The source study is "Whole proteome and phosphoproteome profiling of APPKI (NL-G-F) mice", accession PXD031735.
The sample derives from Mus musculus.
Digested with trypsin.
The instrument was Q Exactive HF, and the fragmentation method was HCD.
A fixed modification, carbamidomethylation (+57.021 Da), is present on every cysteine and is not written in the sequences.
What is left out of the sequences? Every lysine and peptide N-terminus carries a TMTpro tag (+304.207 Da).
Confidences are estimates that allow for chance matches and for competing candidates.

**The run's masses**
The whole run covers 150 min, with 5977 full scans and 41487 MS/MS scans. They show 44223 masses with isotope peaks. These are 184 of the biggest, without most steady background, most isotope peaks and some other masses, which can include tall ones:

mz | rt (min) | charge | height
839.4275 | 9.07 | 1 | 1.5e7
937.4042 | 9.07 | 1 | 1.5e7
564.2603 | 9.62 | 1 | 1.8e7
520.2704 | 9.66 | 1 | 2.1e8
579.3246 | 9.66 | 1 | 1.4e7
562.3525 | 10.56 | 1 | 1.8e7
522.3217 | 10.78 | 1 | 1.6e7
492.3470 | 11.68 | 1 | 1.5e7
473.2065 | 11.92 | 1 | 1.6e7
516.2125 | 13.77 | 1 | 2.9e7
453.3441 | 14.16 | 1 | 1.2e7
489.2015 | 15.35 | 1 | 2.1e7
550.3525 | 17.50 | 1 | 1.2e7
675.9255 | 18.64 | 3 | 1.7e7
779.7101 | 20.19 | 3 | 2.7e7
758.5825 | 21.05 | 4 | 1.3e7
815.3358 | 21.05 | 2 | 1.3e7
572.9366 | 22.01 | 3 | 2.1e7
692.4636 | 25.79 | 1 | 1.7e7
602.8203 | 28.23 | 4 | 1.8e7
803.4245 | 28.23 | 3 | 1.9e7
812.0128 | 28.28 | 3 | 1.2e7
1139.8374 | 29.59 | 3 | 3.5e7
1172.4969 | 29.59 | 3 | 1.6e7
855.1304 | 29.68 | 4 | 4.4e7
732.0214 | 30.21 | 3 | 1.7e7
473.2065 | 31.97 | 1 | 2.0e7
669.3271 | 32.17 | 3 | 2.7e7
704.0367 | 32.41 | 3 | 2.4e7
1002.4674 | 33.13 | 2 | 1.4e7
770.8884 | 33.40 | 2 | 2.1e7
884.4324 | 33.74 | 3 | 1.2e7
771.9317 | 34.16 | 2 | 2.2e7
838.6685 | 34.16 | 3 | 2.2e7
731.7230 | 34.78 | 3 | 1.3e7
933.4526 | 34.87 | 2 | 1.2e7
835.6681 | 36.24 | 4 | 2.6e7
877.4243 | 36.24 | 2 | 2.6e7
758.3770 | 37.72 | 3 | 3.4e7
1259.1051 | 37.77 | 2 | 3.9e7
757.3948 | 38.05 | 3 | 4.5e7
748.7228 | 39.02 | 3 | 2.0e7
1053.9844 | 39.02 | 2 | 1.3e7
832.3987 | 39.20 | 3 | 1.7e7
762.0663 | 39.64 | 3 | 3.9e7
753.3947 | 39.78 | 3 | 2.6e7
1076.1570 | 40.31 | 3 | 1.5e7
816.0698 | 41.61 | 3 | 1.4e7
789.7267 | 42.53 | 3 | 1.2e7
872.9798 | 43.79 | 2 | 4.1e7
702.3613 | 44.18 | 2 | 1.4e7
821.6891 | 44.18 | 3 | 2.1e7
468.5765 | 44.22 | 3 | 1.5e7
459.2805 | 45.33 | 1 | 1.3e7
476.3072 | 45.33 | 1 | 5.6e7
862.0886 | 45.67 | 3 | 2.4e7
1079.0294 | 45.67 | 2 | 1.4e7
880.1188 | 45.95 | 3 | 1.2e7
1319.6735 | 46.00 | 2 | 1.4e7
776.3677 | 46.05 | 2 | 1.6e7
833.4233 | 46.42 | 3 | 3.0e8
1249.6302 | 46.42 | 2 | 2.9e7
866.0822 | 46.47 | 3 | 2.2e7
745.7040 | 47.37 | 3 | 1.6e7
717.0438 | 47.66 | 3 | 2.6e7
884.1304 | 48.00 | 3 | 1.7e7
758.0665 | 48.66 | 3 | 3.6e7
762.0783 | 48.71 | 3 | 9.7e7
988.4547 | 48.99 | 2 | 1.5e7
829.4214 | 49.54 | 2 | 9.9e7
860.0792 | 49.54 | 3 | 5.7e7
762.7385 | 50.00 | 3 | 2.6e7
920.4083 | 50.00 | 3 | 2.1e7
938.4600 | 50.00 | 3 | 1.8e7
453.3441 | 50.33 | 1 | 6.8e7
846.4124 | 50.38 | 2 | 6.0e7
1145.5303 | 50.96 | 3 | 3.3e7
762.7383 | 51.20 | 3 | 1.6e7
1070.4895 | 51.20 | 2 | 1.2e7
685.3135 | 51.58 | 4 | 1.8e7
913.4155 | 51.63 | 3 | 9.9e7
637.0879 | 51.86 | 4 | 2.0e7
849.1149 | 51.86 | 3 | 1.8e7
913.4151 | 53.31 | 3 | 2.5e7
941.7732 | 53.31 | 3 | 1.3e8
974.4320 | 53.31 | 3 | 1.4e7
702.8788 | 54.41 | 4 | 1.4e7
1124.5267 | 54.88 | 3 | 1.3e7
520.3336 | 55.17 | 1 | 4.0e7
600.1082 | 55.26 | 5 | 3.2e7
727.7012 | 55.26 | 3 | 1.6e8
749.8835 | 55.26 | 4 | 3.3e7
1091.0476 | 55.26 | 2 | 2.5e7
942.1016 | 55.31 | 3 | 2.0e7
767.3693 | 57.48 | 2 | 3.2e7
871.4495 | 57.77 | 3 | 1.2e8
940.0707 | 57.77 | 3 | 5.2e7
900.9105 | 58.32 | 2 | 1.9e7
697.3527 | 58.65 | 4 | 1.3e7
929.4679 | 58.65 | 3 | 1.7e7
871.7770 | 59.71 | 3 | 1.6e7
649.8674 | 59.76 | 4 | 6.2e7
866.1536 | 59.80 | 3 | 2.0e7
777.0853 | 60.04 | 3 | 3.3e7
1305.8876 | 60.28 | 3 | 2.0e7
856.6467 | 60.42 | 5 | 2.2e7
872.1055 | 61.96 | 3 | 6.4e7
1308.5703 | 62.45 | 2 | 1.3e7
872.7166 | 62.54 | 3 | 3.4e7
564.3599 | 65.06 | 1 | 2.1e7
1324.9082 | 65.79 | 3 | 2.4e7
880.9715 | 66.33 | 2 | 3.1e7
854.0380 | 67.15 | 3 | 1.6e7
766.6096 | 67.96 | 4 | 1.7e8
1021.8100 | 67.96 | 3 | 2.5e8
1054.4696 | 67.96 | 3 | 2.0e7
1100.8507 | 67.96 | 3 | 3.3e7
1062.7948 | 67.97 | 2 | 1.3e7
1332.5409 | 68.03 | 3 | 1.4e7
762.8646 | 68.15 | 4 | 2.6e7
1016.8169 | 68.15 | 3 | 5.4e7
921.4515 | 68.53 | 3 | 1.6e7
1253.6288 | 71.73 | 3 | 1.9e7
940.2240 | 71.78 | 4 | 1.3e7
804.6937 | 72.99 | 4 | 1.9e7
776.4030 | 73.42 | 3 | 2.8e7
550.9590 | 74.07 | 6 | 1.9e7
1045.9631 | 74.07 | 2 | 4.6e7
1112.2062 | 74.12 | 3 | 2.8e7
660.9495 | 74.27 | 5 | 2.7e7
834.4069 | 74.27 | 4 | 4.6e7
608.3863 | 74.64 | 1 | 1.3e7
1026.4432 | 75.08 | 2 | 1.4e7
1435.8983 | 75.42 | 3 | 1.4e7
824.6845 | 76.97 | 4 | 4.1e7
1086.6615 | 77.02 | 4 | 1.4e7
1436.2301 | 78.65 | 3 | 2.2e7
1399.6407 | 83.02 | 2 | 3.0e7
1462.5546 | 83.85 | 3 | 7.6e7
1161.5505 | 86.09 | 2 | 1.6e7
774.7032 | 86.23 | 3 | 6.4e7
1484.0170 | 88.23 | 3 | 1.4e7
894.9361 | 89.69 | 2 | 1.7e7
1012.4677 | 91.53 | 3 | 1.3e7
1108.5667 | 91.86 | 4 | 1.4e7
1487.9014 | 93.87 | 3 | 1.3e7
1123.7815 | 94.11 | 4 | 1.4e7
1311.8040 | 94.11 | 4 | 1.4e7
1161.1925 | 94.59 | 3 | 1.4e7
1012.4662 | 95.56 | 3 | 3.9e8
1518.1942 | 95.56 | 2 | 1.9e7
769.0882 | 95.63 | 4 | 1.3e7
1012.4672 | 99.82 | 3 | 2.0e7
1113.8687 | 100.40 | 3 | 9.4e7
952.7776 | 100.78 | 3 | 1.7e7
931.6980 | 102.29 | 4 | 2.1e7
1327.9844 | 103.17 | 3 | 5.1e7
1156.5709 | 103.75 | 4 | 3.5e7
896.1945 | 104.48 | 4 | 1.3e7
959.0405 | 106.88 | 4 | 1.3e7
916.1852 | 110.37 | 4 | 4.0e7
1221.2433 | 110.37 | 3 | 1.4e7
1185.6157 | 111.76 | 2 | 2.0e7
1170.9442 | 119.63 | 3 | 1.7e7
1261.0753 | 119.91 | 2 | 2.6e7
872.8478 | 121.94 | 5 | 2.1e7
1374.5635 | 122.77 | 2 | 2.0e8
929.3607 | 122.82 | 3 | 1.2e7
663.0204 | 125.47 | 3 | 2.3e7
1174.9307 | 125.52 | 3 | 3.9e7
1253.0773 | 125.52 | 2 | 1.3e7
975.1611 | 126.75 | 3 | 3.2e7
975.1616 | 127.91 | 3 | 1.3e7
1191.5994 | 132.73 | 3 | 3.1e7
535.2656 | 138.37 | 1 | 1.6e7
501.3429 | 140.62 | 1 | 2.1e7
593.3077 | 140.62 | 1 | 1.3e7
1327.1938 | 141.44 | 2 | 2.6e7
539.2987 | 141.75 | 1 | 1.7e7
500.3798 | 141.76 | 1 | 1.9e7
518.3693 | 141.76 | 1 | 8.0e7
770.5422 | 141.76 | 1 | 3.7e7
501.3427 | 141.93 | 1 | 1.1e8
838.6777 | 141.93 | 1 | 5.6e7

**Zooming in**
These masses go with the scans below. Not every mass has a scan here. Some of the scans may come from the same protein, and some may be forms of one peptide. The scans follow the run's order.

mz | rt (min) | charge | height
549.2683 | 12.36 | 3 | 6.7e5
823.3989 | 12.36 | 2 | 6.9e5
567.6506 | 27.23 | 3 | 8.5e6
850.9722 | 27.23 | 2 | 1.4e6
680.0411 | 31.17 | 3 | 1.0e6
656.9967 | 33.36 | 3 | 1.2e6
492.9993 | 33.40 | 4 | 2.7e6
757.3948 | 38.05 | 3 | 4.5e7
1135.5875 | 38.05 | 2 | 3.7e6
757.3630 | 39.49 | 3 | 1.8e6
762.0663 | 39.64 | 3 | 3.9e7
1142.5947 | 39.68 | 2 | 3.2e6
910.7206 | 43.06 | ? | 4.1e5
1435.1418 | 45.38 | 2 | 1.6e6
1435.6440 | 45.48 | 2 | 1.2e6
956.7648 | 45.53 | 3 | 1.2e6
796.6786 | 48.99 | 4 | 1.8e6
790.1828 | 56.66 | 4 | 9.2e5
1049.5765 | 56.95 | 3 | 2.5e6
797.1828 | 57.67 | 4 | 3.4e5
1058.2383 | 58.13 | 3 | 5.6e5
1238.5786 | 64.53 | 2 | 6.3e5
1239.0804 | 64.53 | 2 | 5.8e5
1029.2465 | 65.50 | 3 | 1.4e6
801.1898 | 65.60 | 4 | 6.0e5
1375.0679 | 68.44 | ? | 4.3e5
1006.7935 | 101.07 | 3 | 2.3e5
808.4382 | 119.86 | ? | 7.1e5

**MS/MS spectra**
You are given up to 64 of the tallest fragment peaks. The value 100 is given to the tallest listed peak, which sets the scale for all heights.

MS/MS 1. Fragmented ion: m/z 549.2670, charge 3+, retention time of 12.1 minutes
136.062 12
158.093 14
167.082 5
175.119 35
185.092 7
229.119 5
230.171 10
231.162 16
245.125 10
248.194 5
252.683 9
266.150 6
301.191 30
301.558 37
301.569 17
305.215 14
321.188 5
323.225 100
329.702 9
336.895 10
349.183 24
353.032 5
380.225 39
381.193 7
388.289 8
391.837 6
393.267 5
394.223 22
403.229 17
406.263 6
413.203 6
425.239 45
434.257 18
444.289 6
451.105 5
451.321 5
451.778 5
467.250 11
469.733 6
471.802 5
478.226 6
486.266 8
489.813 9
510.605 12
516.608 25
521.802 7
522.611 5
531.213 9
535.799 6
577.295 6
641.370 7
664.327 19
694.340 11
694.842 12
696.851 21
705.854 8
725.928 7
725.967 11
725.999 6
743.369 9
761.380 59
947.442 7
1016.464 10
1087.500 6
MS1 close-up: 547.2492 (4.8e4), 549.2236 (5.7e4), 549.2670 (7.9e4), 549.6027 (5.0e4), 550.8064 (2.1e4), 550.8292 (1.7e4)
Marked peaks: y1 +R (175.119); y3 +SS (349.183); y4 +E (478.226); y5 +V (577.295); y6 +S (664.327); y7 +P (761.380); y7²⁺ (381.193); y9 +GE (947.442); b1²⁺ +R (231.162); y1-NH3 (158.093); y2-NH3 (245.125); y7-H2O (743.369); y10-H3PO4 (1016.464); y11-H3PO4 (1087.500); b3-H3PO4²⁺ (301.191); b4-H3PO4²⁺ (329.702); b5-H3PO4²⁺ (394.223); b7-H3PO4²⁺ (486.266); b8-H3PO4²⁺ (535.799); p-H3PO4³⁺ (516.608); int(EPSV) (413.203); intact tag (305.215)
Ranking:
- RAS(ph)GEPSVESSR - 99%

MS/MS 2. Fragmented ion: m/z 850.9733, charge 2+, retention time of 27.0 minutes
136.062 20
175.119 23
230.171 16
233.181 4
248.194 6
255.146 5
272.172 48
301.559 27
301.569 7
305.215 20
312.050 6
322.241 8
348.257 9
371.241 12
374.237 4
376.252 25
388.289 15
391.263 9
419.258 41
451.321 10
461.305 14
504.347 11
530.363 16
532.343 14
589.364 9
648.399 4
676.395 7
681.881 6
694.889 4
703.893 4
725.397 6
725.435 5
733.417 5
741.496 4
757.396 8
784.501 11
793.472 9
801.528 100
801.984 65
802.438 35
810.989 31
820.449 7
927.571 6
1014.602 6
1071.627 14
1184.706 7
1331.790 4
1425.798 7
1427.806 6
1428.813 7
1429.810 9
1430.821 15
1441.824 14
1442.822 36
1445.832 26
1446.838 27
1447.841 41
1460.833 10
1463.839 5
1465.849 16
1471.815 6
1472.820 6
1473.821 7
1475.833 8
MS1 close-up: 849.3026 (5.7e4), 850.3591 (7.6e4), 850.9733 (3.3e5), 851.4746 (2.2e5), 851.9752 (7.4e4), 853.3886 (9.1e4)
Marked peaks: y1 +R (175.119); y2 +P (272.172); y4 +PK (801.528); b1 +N (419.258); b2 +L (532.343); b3 +G (589.364); b4 +S (676.395); b5 +G (733.417); y2-NH3 (255.146); y4-NH3 (784.501); y6-H3PO4 (927.571); y7-H3PO4 (1014.602); y8-H3PO4 (1071.627); y9-H3PO4 (1184.706); b6-H3PO4 (802.438); b8-H3PO4 (1331.790); a1 (391.263); a2 (504.347); a4 (648.399); p-H3PO4²⁺ (801.984); int(PK) (530.363); intact tag (305.215)
Ranking:
- NLGSGS(ph)PKPR - 99%

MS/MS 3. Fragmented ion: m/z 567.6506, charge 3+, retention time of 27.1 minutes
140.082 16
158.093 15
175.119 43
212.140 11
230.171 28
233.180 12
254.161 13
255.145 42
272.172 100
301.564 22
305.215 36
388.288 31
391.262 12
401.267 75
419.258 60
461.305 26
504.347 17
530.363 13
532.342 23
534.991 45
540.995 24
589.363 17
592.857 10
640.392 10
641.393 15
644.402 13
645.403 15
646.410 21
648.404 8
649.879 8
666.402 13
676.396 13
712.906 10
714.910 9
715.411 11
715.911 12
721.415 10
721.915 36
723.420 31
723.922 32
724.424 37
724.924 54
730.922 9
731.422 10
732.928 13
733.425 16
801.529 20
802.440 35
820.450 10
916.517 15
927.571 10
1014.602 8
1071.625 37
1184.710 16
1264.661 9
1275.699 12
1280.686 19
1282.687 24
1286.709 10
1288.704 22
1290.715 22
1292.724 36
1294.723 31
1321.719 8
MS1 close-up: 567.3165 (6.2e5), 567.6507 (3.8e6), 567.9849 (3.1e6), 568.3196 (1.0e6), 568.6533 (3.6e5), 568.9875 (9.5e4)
The same neutral mass as scan 2, in a different charge state and at about the same time. Recurring here: scan 2's b1, b2, b3, b4, y1, y2 and y4.
Marked peaks: y1 +R (175.119); y2 +P (272.172); y4 +PK (801.529); y4²⁺ (401.267); y9 (1282.687); b1 +N (419.258); b2 +L (532.342); b3 +G (589.363); b4 +S (676.396); y1-NH3 (158.093); y2-H2O (254.161); y2-NH3 (255.145); y6-H3PO4 (927.571); y7-H3PO4 (1014.602); y8-H3PO4 (1071.625); y9-H3PO4 (1184.710); y9-H3PO4²⁺ (592.857); b5-H2O (715.411); b6-H3PO4 (802.440); b8-H3PO4²⁺ (666.402); a1 (391.262); a2 (504.347); a4 (648.404); p-H3PO4³⁺ (534.991); int(PK) (530.363); intact tag (305.215)
Ranking:
- NLGSGS(ph)PKPR - 99%

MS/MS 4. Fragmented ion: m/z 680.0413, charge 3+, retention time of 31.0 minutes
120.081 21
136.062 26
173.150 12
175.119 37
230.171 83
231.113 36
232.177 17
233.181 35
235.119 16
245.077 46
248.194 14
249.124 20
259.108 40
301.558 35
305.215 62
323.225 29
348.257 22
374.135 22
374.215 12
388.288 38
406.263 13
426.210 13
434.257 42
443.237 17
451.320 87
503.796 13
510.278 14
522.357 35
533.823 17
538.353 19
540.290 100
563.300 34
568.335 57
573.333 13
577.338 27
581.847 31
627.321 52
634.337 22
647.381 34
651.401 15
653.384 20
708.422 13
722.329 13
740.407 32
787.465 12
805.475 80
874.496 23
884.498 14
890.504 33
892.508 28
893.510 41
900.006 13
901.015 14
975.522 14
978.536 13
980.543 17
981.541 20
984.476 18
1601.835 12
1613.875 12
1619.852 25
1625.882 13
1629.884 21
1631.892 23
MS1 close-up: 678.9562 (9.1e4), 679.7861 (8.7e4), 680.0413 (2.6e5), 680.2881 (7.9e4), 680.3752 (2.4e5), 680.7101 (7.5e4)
Marked peaks: y1 +K (451.320); y2 +A (522.357); y3 +E (651.401); y4 +G (708.422); y5 +P (805.475); b1 +E (434.257); b2 +E (563.300); b3 +A (634.337); b4²⁺ +K (533.823); y5-H2O (787.465); y6-H3PO4 (874.496); b5-H3PO4²⁺ (568.335); a1 (406.263); p-H3PO4³⁺ (647.381); intact tag (305.215)
Ranking:
- EEAKS(ph)PGEAK - 99%

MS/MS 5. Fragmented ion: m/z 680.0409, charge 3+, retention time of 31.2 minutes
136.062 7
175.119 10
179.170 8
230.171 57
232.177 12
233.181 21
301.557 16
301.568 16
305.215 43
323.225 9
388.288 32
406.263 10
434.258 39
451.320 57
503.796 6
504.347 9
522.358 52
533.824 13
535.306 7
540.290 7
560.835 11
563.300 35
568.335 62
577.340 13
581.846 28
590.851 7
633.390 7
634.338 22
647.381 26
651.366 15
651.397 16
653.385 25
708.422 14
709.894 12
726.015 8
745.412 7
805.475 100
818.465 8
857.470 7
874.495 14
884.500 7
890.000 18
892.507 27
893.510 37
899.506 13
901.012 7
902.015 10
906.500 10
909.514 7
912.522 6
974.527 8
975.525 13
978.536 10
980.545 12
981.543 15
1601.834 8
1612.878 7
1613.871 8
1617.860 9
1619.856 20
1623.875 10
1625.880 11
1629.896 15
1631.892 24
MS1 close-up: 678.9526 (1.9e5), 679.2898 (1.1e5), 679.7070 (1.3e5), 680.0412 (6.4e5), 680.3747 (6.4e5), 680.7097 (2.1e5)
The same precursor as scan 4 and at about the same time. Recurring here: scan 4's b2, b3, b4²⁺, y1, y2, y3, y4 and y5.
Marked peaks: y1 +K (451.320); y2 +A (522.358); y3 +E (651.397); y4 +G (708.422); y5 +P (805.475); b1 +E (434.258); b2 +E (563.300); b3 +A (634.338); b4²⁺ +K (533.824); y2-H2O (504.347); y3-H2O (633.390); y6-H3PO4 (874.495); b5-H3PO4²⁺ (568.335); b8-H3PO4²⁺ (709.894); b9-H3PO4²⁺ (745.412); a1 (406.263); a2 (535.306); p-H3PO4³⁺ (647.381); intact tag (305.215)
Ranking:
- EEAKS(ph)PGEAK - 99%

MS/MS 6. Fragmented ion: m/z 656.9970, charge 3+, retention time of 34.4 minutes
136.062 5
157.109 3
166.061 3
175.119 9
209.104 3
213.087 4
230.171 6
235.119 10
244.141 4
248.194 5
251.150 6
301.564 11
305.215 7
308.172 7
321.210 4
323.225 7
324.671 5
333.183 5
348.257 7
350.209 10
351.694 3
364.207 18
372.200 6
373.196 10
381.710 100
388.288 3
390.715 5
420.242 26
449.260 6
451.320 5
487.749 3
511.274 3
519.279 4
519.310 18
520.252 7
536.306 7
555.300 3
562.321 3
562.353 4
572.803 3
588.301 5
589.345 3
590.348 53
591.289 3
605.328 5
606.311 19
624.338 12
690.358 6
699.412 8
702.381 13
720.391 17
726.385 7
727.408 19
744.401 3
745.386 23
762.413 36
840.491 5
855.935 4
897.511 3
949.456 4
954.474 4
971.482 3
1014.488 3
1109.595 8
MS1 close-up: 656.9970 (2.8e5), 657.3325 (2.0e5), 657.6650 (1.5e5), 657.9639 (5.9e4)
Marked peaks: y1 +R (175.119); b1 +D (420.242); b2 +V (519.310); b3 +A (590.348); b4 +H (727.408); b4²⁺ (364.207); b5 +L (840.491); b6 +G (897.511); b6²⁺ (449.260); b8 +PD (1109.595); b8²⁺ (555.300); y1-H2O (157.109); y2-H3PO4 (244.141); y3-H3PO4 (372.200); y5-H3PO4²⁺ (333.183); y6-H3PO4 (762.413); y6-H3PO4²⁺ (381.710); y8-H3PO4²⁺ (487.749); y10-H3PO4²⁺ (572.803); y13-H3PO4²⁺ (726.385); a3 (562.353); a4 (699.412); p-H3PO4³⁺ (624.338); int(AH) (209.104); int(PD) (213.087); int(PH) (235.119); int(HL) (251.150); int(VAH) (308.172); int(PHRQ) (519.279); intact tag (305.215)
Ranking:
- DVAHLGPDPHRQS(ph)R - 99%

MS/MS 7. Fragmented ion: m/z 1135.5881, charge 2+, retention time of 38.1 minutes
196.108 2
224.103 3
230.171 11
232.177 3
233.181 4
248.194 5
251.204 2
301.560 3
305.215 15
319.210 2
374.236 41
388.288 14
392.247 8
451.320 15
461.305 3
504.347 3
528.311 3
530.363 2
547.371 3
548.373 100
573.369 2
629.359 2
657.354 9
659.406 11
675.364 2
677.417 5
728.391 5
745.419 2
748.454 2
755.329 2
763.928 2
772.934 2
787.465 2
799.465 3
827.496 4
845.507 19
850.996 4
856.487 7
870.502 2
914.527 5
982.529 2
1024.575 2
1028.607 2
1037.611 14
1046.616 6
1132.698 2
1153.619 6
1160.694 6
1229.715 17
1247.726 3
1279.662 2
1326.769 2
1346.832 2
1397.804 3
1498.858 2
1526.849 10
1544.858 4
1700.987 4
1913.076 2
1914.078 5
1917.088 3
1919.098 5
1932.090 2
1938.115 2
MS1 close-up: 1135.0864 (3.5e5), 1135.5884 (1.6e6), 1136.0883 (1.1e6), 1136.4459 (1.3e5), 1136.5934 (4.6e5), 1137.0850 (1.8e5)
Marked peaks: y1 +K (451.320); y2 +P (548.373); y3 +E (677.417); y4 +A (748.454); y5 +P (845.507); b4 (755.329); y2-H2O (530.363); y3-H2O (659.406); y5-H2O (827.496); y6-H3PO4 (914.527); y7-H3PO4 (1346.832); y11-H3PO4 (1700.987); y11-H3PO4²⁺ (850.996); b3-H3PO4 (528.311); b4-H3PO4 (657.354); b5-H3PO4 (728.391); b6-H3PO4 (1160.694); int(AK) (504.347); int(PGEAK) (787.465); intact tag (305.215)
Ranking:
- S(ph)PGEAKS(ph)PAEPK - 99%

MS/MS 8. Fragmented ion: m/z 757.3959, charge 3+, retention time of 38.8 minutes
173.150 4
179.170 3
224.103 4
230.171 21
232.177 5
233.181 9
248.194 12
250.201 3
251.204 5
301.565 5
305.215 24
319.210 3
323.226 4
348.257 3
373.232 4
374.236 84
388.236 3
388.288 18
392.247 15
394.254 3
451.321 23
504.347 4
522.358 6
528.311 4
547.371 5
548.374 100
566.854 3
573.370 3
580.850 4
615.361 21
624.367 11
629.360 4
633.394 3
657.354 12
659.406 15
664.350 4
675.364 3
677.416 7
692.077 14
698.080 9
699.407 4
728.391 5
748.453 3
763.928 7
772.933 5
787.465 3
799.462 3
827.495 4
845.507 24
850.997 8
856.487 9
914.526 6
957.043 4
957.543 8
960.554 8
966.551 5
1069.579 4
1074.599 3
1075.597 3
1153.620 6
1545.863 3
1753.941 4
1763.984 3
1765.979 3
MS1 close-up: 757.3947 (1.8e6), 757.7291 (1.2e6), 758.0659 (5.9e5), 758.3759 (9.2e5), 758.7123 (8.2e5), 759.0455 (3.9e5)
The same neutral mass as scan 7, at another charge. The peaks in common include scan 7's y1, y2, y3, y4 and y5.
Marked peaks: y1 +K (451.321); y2 +P (548.374); y3 +E (677.416); y4 +A (748.453); y5 +P (845.507); y3-H2O (659.406); y5-H2O (827.495); y6-H3PO4 (914.526); y11-H3PO4²⁺ (850.997); b3-H3PO4 (528.311); b4-H3PO4 (657.354); b5-H3PO4 (728.391); b6-H3PO4²⁺ (580.850); b7-H3PO4²⁺ (664.350); int(EAK) (633.394); int(PGEAK) (787.465); intact tag (305.215)
Ranking:
- S(ph)PGEAKS(ph)PAEPK - 99%

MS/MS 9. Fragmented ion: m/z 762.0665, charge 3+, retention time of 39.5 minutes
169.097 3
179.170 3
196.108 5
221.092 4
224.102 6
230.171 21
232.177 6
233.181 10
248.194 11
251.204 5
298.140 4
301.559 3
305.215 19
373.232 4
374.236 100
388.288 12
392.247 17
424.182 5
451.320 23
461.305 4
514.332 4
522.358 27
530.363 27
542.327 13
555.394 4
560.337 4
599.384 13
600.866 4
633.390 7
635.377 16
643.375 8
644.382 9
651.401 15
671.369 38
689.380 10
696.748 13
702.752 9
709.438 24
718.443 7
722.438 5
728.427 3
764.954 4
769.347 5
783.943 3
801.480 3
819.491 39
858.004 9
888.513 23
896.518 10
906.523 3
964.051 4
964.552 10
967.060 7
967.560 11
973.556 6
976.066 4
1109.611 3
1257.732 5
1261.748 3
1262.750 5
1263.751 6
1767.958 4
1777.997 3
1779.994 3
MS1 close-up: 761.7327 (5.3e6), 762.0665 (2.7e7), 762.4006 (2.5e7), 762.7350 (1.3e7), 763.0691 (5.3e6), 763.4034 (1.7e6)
Marked peaks: y1 +K (451.320); y2 +A (522.358); y3 +E (651.401); y4 +A (722.438); y5 +P (819.491); b4 (769.347); y3-H2O (633.390); y5-H2O (801.480); y6-H3PO4 (888.513); y8-H3PO4²⁺ (709.438); y11-H3PO4²⁺ (858.004); b3-H3PO4 (542.327); b4-H3PO4 (671.369); b6-H3PO4²⁺ (600.866); int(PAE) (298.140); intact tag (305.215)
Ranking:
- S(ph)PAEPKS(ph)PAEAK - 99%

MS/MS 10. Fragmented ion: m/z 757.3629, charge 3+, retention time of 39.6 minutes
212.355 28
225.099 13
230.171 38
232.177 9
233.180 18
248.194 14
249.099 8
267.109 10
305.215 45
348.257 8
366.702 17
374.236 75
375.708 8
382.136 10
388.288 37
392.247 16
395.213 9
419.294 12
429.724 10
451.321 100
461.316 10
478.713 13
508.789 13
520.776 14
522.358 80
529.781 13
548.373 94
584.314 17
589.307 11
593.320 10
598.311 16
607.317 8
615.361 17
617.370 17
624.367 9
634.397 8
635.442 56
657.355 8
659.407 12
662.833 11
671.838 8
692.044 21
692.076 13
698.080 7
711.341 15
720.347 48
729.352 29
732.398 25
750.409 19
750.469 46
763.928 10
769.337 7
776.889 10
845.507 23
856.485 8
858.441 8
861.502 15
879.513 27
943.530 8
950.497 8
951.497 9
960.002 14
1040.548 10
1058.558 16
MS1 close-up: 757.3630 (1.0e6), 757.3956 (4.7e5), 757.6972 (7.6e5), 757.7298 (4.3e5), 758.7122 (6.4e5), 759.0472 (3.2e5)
Marked peaks: y1 +K (451.321); y2 +A (522.358); y3 +L (635.442); y4 +D (750.469); y5 +E (879.513); y6²⁺ +H (508.789); b1 +R (461.316); y5-H2O (861.502); b3-H3PO4 (617.370); b4-H3PO4 (732.398); b4-H3PO4²⁺ (366.702); b5-H3PO4²⁺ (395.213); b6-H3PO4²⁺ (478.713); b11-H3PO4²⁺ (769.337); int(HED) (382.136); intact tag (305.215)
Ranking:
- RSS(ph)DGS(ph)LSHEDLAK - 60%
- RS(ph)SDGS(ph)LSHEDLAK - 30%
Too few site-determining ions to place the modification firmly.

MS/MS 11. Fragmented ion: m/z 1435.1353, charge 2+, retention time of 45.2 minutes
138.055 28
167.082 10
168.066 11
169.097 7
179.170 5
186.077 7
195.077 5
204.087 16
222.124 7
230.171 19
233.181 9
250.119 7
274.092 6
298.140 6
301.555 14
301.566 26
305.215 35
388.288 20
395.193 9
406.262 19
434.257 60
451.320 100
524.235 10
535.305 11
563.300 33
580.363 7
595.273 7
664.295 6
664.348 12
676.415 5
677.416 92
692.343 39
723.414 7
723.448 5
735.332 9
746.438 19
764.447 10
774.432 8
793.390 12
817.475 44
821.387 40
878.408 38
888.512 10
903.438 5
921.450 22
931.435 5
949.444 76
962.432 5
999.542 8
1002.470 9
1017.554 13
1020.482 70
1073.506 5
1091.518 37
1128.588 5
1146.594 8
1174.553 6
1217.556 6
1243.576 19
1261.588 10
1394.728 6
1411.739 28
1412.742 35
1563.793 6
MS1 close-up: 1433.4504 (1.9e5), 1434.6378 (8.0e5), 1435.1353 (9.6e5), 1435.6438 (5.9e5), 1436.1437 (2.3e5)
Marked peaks: y1 +K (451.320); y2 +E (580.363); y3 +P (677.416); b1 +E (434.257); b2 +E (563.300); b3 +E (692.343); b4 +E (821.387); b5 +G (878.408); b6 +A (949.444); b7 +A (1020.482); b8 +A (1091.518); y4-H3PO4 (746.438); y5-H3PO4 (817.475); y6-H3PO4 (888.512); y7-H3PO4 (1017.554); y8-H3PO4 (1146.594); y11-H3PO4 (1411.739); b6-H2O (931.435); b7-H2O (1002.470); b8-H2O (1073.506); b9-H2O (1174.553); b10-H3PO4 (1261.588); a1 (406.262); a2 (535.305); a3 (664.348); a4 (793.390); a6 (921.450); int(PA) (169.097); int(PAE) (298.140); int(PPAE) (395.193); int(PPAEE) (524.235); int(PPAEEA) (595.273); intact tag (305.215); y11-H3PO4 M+1 (1412.742)
Ranking:
- EEEEGAAATS(ph)PPAEEAAS(ph)PEK selected as M+1 - 75%
- EEEEGAAAT(ph)SPPAEEAAS(ph)PEK selected as M+1 - 15%
Too few site-determining ions to place the modification firmly.

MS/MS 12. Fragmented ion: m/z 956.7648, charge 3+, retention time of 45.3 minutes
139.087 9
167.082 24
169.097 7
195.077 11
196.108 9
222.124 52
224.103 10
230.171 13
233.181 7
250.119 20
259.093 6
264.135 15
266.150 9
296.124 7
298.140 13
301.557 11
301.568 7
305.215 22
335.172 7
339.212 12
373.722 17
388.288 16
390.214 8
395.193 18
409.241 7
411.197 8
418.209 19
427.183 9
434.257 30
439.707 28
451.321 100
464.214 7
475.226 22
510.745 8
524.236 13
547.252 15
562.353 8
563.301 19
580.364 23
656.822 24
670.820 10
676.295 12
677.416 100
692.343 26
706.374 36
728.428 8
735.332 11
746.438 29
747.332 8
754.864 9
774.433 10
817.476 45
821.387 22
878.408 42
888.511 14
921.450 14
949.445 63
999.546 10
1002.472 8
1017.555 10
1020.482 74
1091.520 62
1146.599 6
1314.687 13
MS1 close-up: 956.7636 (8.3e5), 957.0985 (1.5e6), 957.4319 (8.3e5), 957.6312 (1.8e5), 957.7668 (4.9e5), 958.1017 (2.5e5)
Marked peaks: y1 +K (451.321); y2 +E (580.364); y3 +P (677.416); y3²⁺ (339.212); b1 +E (434.257); b2 +E (563.301); b3 +E (692.343); b4 +E (821.387); b5 +G (878.408); b6 +A (949.445); b7 +A (1020.482); b8 +A (1091.520); y2-H2O (562.353); y4-H3PO4 (746.438); y4-H3PO4²⁺ (373.722); y5-H3PO4 (817.476); y5-H3PO4²⁺ (409.241); y6-H3PO4 (888.511); y7-H3PO4 (1017.555); y8-H3PO4 (1146.599); y10-H3PO4 (1314.687); y11-H3PO4²⁺ (706.374); b7-H2O (1002.472); a6 (921.450); int(PA) (169.097); int(EE) (259.093); int(PPA) (266.150); int(PAE) (298.140); int(PPAE) (395.193); int(PAEE) (427.183); int(PPAEE) (524.236); intact tag (305.215)
Ranking:
- EEEEGAAATS(ph)PPAEEAAS(ph)PEK - 95%

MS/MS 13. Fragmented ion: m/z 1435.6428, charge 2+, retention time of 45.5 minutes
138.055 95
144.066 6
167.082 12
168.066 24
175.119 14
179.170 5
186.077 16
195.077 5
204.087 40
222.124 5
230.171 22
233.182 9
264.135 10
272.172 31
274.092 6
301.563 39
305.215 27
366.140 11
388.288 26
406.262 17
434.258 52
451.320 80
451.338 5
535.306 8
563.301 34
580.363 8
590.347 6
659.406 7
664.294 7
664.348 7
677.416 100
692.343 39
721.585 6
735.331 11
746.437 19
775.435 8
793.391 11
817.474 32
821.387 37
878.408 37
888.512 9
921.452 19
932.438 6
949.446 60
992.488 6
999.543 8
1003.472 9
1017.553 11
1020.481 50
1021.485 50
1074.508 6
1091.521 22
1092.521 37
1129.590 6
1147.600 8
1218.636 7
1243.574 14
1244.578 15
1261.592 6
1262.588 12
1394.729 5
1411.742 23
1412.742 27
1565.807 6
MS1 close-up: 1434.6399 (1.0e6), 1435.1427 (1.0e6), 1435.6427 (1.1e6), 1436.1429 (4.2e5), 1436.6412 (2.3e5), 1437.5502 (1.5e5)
Marked peaks: y1 +K (451.320); y2 +E (580.363); y3 +P (677.416); y8 (1244.578); b1 +E (434.258); b2 +E (563.301); b3 +E (692.343); b4 +E (821.387); b5 +G (878.408); b6 +A (949.446); b7 +A (1020.481); b8 +A (1091.521); y3-H2O (659.406); y4-H3PO4 (746.437); y5-H3PO4 (817.474); y6-H3PO4 (888.512); y7-H3PO4 (1017.553); y11-H3PO4 (1411.742); b10-H3PO4 (1261.592); a1 (406.262); a2 (535.306); a3 (664.348); a4 (793.391); a6 (921.452); a7 (992.488); intact tag (305.215); b7 M+1 (1021.485); b8 M+1 (1092.521); b10-H3PO4 M+1 (1262.588); y11-H3PO4 M+1 (1412.742)
Ranking:
- EEEEGAAATS(ph)PPAEEAAS(ph)PEK selected as M+2 - 70%
- EEEEGAAAT(ph)SPPAEEAAS(ph)PEK selected as M+2 - 25%
Too few site-determining ions to place the modification firmly.

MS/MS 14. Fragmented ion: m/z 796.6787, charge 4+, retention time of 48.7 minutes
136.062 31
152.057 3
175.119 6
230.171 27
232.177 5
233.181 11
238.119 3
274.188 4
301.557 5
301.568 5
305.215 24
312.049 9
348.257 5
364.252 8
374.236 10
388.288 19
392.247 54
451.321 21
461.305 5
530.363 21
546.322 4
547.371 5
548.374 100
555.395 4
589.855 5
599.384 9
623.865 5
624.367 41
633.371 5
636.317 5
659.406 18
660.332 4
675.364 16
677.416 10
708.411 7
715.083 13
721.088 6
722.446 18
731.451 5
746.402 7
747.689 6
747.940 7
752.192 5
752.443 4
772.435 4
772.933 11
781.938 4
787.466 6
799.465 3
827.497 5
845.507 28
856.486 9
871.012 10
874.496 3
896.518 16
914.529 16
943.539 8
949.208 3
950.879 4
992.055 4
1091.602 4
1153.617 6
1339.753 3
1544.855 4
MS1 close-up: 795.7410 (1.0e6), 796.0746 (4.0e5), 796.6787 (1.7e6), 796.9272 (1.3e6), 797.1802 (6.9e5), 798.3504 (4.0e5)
Compared with scan 8, the neutral mass is about 913.52 Da heavier. Recurring here: scan 8's y1, y2, y3 and y5.
Marked peaks: y1 +K (451.321); y2 +P (548.374); y3 +E (677.416); y5 +PA (845.507); b1 +S (392.247); b3 +PG (546.322); b4 +E (675.364); b5 +A (746.402); b6²⁺ +K (589.855); y2-H2O (530.363); y3-H2O (659.406); y5-H2O (827.497); y6-H3PO4 (914.529); y8-H3PO4²⁺ (722.446); y11-H3PO4²⁺ (871.012); b7-H3PO4²⁺ (624.367); b9-H3PO4²⁺ (708.411); b10-H3PO4 (1544.855); b10-H3PO4²⁺ (772.933); a1 (364.252); a2 (461.305); int(PGEAK) (787.466); intact tag (305.215)
Ranking:
- SPGEAKS(ph)PAEPKS(ph)PAEPK - 99%

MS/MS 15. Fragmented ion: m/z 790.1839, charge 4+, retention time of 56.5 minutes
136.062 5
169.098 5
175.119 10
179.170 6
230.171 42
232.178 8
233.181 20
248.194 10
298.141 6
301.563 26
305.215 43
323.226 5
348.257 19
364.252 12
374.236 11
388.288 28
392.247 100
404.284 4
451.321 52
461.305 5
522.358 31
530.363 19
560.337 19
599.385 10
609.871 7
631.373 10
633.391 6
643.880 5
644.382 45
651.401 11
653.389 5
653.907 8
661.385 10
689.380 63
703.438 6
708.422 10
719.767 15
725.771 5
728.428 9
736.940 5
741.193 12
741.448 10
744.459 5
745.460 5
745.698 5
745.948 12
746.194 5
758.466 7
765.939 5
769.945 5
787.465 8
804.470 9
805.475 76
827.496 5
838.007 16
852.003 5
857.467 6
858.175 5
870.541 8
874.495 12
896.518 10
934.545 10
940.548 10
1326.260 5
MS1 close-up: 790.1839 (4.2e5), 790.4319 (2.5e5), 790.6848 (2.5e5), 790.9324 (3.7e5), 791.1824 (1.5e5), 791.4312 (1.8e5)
Marked peaks: y1 +K (451.321); y2 +A (522.358); y3 +E (651.401); y4 +G (708.422); y5 +P (805.475); b1 +S (392.247); b3 +PA (560.337); b4 +E (689.380); b6²⁺ +PK (609.871); y3-H2O (633.391); y5-H2O (787.465); y6-H3PO4 (874.495); y7-H3PO4²⁺ (653.907); y8-H3PO4²⁺ (703.438); y11-H3PO4²⁺ (838.007); b7-H3PO4²⁺ (644.382); b9-H3PO4²⁺ (728.428); a1 (364.252); a2 (461.305); a4 (661.385); int(PA) (169.098); int(PAE) (298.141); int(PK) (530.363); int(PAEPK) (827.496); intact tag (305.215)
Ranking:
- SPAEPKS(ph)PATVKS(ph)PGEAK - 99%

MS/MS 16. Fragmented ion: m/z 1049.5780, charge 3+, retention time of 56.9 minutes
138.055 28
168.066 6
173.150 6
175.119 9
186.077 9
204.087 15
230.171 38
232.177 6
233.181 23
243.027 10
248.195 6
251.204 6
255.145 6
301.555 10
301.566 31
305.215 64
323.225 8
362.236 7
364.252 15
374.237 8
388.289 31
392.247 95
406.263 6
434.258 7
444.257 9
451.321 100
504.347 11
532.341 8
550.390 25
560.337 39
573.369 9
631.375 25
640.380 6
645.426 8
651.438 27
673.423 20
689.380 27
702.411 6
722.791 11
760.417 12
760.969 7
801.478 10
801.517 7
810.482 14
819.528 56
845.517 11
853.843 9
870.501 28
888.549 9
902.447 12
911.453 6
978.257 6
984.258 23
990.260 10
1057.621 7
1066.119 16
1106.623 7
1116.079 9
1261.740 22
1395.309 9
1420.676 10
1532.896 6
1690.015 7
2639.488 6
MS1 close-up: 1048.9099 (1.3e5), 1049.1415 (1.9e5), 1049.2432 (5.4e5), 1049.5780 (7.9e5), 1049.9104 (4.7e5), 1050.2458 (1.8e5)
Marked peaks: y1 +K (451.321); y2 +V (550.390); y3 +T (651.438); y5 +PA (819.528); b1 +S (392.247); b3 +PA (560.337); b4 +E (689.380); b5 +A (760.417); y5-H2O (801.517); y6-H3PO4 (888.549); y9-H3PO4²⁺ (760.969); b7-H3PO4 (1261.740); b7-H3PO4²⁺ (631.375); a1 (364.252); a3 (532.341); int(AK) (504.347); int(PAEAK) (801.478); intact tag (305.215)
Ranking:
- SPAEAKS(ph)PAEAKS(ph)PATVK selected as M+1 - 99%

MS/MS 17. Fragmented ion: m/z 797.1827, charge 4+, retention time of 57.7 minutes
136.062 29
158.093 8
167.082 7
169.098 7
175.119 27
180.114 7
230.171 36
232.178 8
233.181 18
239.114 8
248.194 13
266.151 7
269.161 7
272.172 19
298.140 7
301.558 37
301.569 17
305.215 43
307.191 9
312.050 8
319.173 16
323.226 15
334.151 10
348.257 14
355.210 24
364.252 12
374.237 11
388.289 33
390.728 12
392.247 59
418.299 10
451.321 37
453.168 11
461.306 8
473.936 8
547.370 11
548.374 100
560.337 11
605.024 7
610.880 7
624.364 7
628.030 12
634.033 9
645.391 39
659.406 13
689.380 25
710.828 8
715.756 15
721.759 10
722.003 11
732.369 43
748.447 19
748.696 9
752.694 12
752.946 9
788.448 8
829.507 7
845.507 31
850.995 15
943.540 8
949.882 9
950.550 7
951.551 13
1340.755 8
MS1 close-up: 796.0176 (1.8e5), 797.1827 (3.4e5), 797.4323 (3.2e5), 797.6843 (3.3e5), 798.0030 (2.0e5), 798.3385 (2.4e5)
Compared with scan 8, this peptide measures about 915.54 Da heavier. The peaks in common include that scan's y1, y2, y4 and y5.
Marked peaks: y1 +K (451.321); y2 +P (548.374); y4 +AE (748.447); y5 +P (845.507); b1 +S (392.247); b3 +PA (560.337); b4 +E (689.380); b5 +V (788.448); b6²⁺ +K (610.880); y3-H2O (659.406); y11-H3PO4²⁺ (850.995); b7-H3PO4²⁺ (645.391); a1 (364.252); a2 (461.306); int(PAE) (298.140); int(PAEVK) (829.507); intact tag (305.215)
Ranking:
- SPAEVKS(ph)PGEAKS(ph)PAEPK - 99%

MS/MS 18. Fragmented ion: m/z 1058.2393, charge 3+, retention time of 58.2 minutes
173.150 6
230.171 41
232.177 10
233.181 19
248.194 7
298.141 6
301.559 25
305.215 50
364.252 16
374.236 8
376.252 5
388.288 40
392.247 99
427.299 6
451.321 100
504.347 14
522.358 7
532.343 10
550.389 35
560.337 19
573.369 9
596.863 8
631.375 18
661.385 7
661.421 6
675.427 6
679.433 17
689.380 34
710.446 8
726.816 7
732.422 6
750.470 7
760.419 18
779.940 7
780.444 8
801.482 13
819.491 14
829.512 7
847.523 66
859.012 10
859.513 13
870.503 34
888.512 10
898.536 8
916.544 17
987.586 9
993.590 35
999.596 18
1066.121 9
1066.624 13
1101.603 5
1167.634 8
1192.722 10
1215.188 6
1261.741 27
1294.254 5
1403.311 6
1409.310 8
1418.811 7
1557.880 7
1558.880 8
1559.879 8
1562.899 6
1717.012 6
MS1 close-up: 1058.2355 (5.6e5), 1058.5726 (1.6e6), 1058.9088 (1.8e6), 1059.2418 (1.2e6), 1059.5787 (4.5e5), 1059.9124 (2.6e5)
Marked peaks: y1 +K (451.321); y2 +V (550.389); b1 +S (392.247); b3 +PA (560.337); b4 +E (689.380); b5 +A (760.419); b6 +K (1192.722); b6²⁺ (596.863); b7-H3PO4 (1261.741); b7-H3PO4²⁺ (631.375); b10-H3PO4 (1558.880); b10-H3PO4²⁺ (779.940); a1 (364.252); a3 (532.343); a4 (661.385); a5 (732.422); int(PAE) (298.141); int(PAEAK) (801.482); intact tag (305.215); b10-H3PO4²⁺ M+1 (780.444); b10-H3PO4 M+1 (1559.879)
Ranking:
- SPAEAKS(ph)PAEPKS(ph)PATVK selected as M+1 - 45%
- SPAEAKS(ph)PAEPKSPAT(ph)VK selected as M+1 - 20%
Too few site-determining ions to place the modification firmly.

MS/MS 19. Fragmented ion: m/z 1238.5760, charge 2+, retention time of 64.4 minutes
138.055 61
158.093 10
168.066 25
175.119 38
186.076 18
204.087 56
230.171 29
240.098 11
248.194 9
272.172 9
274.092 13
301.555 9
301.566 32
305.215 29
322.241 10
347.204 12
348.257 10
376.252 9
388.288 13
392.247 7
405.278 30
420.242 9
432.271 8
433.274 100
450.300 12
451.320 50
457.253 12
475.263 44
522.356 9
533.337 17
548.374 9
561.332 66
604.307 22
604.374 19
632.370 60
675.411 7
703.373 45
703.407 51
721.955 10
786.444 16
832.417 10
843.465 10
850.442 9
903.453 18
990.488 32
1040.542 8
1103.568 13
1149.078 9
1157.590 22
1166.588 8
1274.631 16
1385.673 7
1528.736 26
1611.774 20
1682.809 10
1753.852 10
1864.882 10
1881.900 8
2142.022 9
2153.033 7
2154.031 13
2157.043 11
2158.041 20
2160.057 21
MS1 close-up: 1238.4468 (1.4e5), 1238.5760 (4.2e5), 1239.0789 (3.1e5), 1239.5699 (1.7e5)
Marked peaks: y1 +R (175.119); y3 +AT (347.204); y4 +Q (475.263); y5 +E (604.307); y6 +V (703.373); y7 +E (832.417); y8 +A (903.453); y9 +S (990.488); y10 +L (1103.568); y12 +GN (1274.631); b1 +Q (433.274); b2 +Q (561.332); b3 +A (632.370); b4 +A (703.407); b5 +M(ox) (850.442); y1-NH3 (158.093); y4-H2O (457.253); y13-NH3 (1385.673); y15-H3PO4 (1528.736); b5-CH4SO (786.444); b6-CH4SO (843.465); a1 (405.278); a2 (533.337); a3 (604.374); a4 (675.411); intact tag (305.215)
Ranking:
- QQAAM(ox)GS(ph)QGNLSAEVEQATR - 99%

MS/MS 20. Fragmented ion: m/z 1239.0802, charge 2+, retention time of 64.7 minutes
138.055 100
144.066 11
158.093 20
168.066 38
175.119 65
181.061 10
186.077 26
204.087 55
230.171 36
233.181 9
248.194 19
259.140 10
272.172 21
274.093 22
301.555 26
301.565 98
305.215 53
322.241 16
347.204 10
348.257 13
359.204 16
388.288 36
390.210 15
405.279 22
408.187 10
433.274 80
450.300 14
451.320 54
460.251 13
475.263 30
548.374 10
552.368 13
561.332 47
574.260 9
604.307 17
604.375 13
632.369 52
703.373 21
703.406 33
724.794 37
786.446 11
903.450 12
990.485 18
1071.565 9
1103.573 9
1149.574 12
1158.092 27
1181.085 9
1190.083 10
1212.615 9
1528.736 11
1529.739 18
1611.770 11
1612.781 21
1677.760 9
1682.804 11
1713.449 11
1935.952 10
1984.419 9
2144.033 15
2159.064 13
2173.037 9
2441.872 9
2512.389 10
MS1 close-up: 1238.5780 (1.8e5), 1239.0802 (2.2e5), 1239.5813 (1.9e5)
Marked peaks: y1 +R (175.119); y3 +AT (347.204); y4 +Q (475.263); y5 +E (604.307); y6 +V (703.373); y8 +AE (903.450); y9 +S (990.485); y10 +L (1103.573); b1 +Q (433.274); b2 +Q (561.332); b3 +A (632.369); b4 +A (703.406); y1-NH3 (158.093); y2-NH3 (259.140); y15-H3PO4 (1528.736); b5-CH4SO (786.446); a1 (405.279); a3 (604.375); intact tag (305.215); y15-H3PO4 M+1 (1529.739)
Ranking:
- QQAAM(ox)GS(ph)QGNLSAEVEQATR selected as M+1 - 98%

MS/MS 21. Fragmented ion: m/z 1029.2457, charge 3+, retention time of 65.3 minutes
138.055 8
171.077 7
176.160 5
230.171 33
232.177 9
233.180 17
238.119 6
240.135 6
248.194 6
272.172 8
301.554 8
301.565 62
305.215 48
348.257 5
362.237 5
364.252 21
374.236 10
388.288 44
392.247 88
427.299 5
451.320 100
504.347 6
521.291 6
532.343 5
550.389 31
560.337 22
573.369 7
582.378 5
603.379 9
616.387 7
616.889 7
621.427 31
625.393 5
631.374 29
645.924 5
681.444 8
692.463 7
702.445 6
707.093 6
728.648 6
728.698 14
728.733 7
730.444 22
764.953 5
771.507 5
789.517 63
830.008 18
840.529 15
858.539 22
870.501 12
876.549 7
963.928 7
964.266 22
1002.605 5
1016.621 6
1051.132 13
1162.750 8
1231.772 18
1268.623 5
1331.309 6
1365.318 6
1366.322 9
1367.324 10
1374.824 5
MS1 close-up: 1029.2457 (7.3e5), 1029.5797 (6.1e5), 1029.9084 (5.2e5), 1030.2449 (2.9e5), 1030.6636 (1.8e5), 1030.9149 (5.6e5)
Marked peaks: y1 +K (451.320); y2 +V (550.389); y3 +A (621.427); y4 +A (692.463); y5 +P (789.517); b1 +S (392.247); b3 +PA (560.337); b4 +A (631.374); b5 +V (730.444); b6 +K (1162.750); y6-H3PO4 (858.539); y7-H3PO4²⁺ (645.924); y8-H3PO4²⁺ (681.444); y11-H3PO4²⁺ (830.008); b7-H3PO4 (1231.772); b7-H3PO4²⁺ (616.387); b10-H3PO4²⁺ (764.953); b12-H3PO4²⁺ (1016.621); a1 (364.252); a3 (532.343); a4 (603.379); a5 (702.445); int(PAA) (240.135); int(AK) (504.347); int(PAAVK) (771.507); intact tag (305.215); b7-H3PO4²⁺ M+1 (616.889)
Ranking:
- SPAAVKS(ph)PAEAKS(ph)PAAVK - 99%

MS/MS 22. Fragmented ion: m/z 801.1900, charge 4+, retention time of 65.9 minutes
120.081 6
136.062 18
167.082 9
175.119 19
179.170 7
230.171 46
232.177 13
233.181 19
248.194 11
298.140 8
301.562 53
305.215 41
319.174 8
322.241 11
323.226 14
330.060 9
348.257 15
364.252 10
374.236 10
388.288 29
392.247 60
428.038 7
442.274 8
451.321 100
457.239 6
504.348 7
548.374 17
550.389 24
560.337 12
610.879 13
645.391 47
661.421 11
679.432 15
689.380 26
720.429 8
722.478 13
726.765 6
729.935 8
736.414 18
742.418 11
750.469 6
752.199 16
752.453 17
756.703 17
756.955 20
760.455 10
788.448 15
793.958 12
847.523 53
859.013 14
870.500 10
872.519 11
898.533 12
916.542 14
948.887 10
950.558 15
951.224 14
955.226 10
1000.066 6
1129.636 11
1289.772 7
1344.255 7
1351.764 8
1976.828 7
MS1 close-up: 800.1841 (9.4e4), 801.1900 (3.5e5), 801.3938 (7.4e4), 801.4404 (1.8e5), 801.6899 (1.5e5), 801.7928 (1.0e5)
Marked peaks: y1 +K (451.321); y2 +V (550.389); y3 +E (679.432); y4 +A (750.469); y5 +P (847.523); b1 +S (392.247); b3 +PA (560.337); b4 +E (689.380); b5 +V (788.448); b6²⁺ +K (610.879); y3-H2O (661.421); y6-H3PO4 (916.542); y11-H3PO4²⁺ (859.013); b7-H3PO4 (1289.772); b7-H3PO4²⁺ (645.391); b10-H3PO4²⁺ (793.958); a1 (364.252); a5 (760.455); int(PAE) (298.140); int(AK) (504.348); intact tag (305.215)
Ranking:
- SPAEVKS(ph)PAEAKS(ph)PAEVK - 99%

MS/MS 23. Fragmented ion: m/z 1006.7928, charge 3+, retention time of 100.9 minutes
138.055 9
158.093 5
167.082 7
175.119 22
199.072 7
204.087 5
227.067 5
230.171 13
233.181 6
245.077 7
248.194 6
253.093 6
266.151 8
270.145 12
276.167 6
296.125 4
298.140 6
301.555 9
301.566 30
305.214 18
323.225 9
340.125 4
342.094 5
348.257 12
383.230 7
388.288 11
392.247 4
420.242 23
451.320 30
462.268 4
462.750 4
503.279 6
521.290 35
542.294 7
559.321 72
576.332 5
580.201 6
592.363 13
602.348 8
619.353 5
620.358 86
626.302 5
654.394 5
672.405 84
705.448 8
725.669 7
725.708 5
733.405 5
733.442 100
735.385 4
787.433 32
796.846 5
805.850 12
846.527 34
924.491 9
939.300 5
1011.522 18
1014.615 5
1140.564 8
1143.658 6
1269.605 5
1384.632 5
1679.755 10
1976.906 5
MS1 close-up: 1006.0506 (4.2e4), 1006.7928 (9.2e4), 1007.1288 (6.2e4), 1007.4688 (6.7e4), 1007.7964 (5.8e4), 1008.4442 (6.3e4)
Marked peaks: y1 +R (175.119); y2 +T (276.167); y4 +SV (462.268); y5 +P (559.321); y6 +L (672.405); y7 +D (787.433); y8 +H (924.491); y8²⁺ (462.750); y9 +S (1011.522); y10 +E (1140.564); y11 +E (1269.605); y12 +D (1384.632); b1 +D (420.242); b2 +T (521.290); b3 +V (620.358); b4 +I (733.442); b5 +I (846.527); y1-NH3 (158.093); y5-NH3 (542.294); y6-H2O (654.394); y11-H2O²⁺ (626.302); y15-H3PO4 (1679.755); b2-H2O (503.279); b3-H2O (602.348); b7-H3PO4 (1014.615); b8-H3PO4 (1143.658); a1 (392.247); a3 (592.363); a4 (705.448); int(ED-H2O) (227.067); int(ED) (245.077); int(HD) (253.093); int(SHD) (340.125); intact tag (305.214)
Ranking:
- DTVIIVS(ph)EPS(ph)EDEESHDLPSVTR - 99%

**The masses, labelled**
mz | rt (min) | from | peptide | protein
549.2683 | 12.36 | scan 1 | RAS(ph)GEPSVESSR | Dpysl2
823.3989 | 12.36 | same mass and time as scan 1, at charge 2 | RAS(ph)GEPSVESSR | Dpysl2
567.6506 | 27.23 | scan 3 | NLGSGS(ph)PKPR | Dpysl2
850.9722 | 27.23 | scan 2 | NLGSGS(ph)PKPR | Dpysl2
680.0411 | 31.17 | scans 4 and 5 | EEAKS(ph)PGEAK | Nefh
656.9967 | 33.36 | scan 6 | DVAHLGPDPHRQS(ph)R | Dpysl2
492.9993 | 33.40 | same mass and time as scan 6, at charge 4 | DVAHLGPDPHRQS(ph)R | Dpysl2
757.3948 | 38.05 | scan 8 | S(ph)PGEAKS(ph)PAEPK | Nefh
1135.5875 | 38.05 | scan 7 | S(ph)PGEAKS(ph)PAEPK | Nefh
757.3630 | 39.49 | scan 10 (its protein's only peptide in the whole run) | RSS(ph)DGS(ph)LSHEDLAK (site uncertain) | Ppfia1 (rests on one peptide)
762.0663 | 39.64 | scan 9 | S(ph)PAEPKS(ph)PAEAK | Nefh
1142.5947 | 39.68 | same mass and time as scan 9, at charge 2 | S(ph)PAEPKS(ph)PAEAK | Nefh
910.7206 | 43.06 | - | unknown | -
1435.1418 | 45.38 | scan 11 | EEEEGAAATS(ph)PPAEEAAS(ph)PEK selected as M+1 (site uncertain) | Nefh
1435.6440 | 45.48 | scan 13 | EEEEGAAATS(ph)PPAEEAAS(ph)PEK selected as M+2 (site uncertain) | Nefh
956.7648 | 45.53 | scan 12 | EEEEGAAATS(ph)PPAEEAAS(ph)PEK | Nefh
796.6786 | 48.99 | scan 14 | SPGEAKS(ph)PAEPKS(ph)PAEPK | Nefh
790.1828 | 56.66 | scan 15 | SPAEPKS(ph)PATVKS(ph)PGEAK | Nefh
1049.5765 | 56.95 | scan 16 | SPAEAKS(ph)PAEAKS(ph)PATVK selected as M+1 | Nefh
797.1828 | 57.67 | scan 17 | SPAEVKS(ph)PGEAKS(ph)PAEPK | Nefh
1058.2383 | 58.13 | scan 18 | SPAEAKS(ph)PAEPKS(ph)PATVK selected as M+1 (only a guess) | Nefh, if the peptide is right
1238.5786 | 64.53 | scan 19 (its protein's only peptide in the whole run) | QQAAM(ox)GS(ph)QGNLSAEVEQATR | Atp6v1g2 (rests on one peptide)
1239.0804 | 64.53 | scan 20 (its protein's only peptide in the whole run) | QQAAM(ox)GS(ph)QGNLSAEVEQATR selected as M+1 | Atp6v1g2 (rests on one peptide)
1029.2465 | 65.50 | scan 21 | SPAAVKS(ph)PAEAKS(ph)PAAVK | Nefh
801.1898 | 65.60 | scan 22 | SPAEVKS(ph)PAEAKS(ph)PAEVK | Nefh
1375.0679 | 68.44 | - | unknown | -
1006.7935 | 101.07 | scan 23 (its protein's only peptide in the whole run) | DTVIIVS(ph)EPS(ph)EDEESHDLPSVTR | Smarcad1 (rests on one peptide)
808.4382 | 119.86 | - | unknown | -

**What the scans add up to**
- Scans 1, 2, 3 and 6: 3 peptides of Dihydropyrimidinase-related protein 2 (Dpysl2, A0AAQ4VMY7). These scans cover residues 22-31 and 70-95 of its 673 residues.
- Scans 4, 5, 7, 8, 9, 11, 12, 13, 14, 15, 16, 17, 21 and 22: 10 peptides of Neurofilament heavy polypeptide (Nefh, P19246). These scans cover residues 491-511, 519-528, 553-594, 625-642, 673-690, 697-714 and 721-738 of its 1090 residues. Scan 18 may belong here too.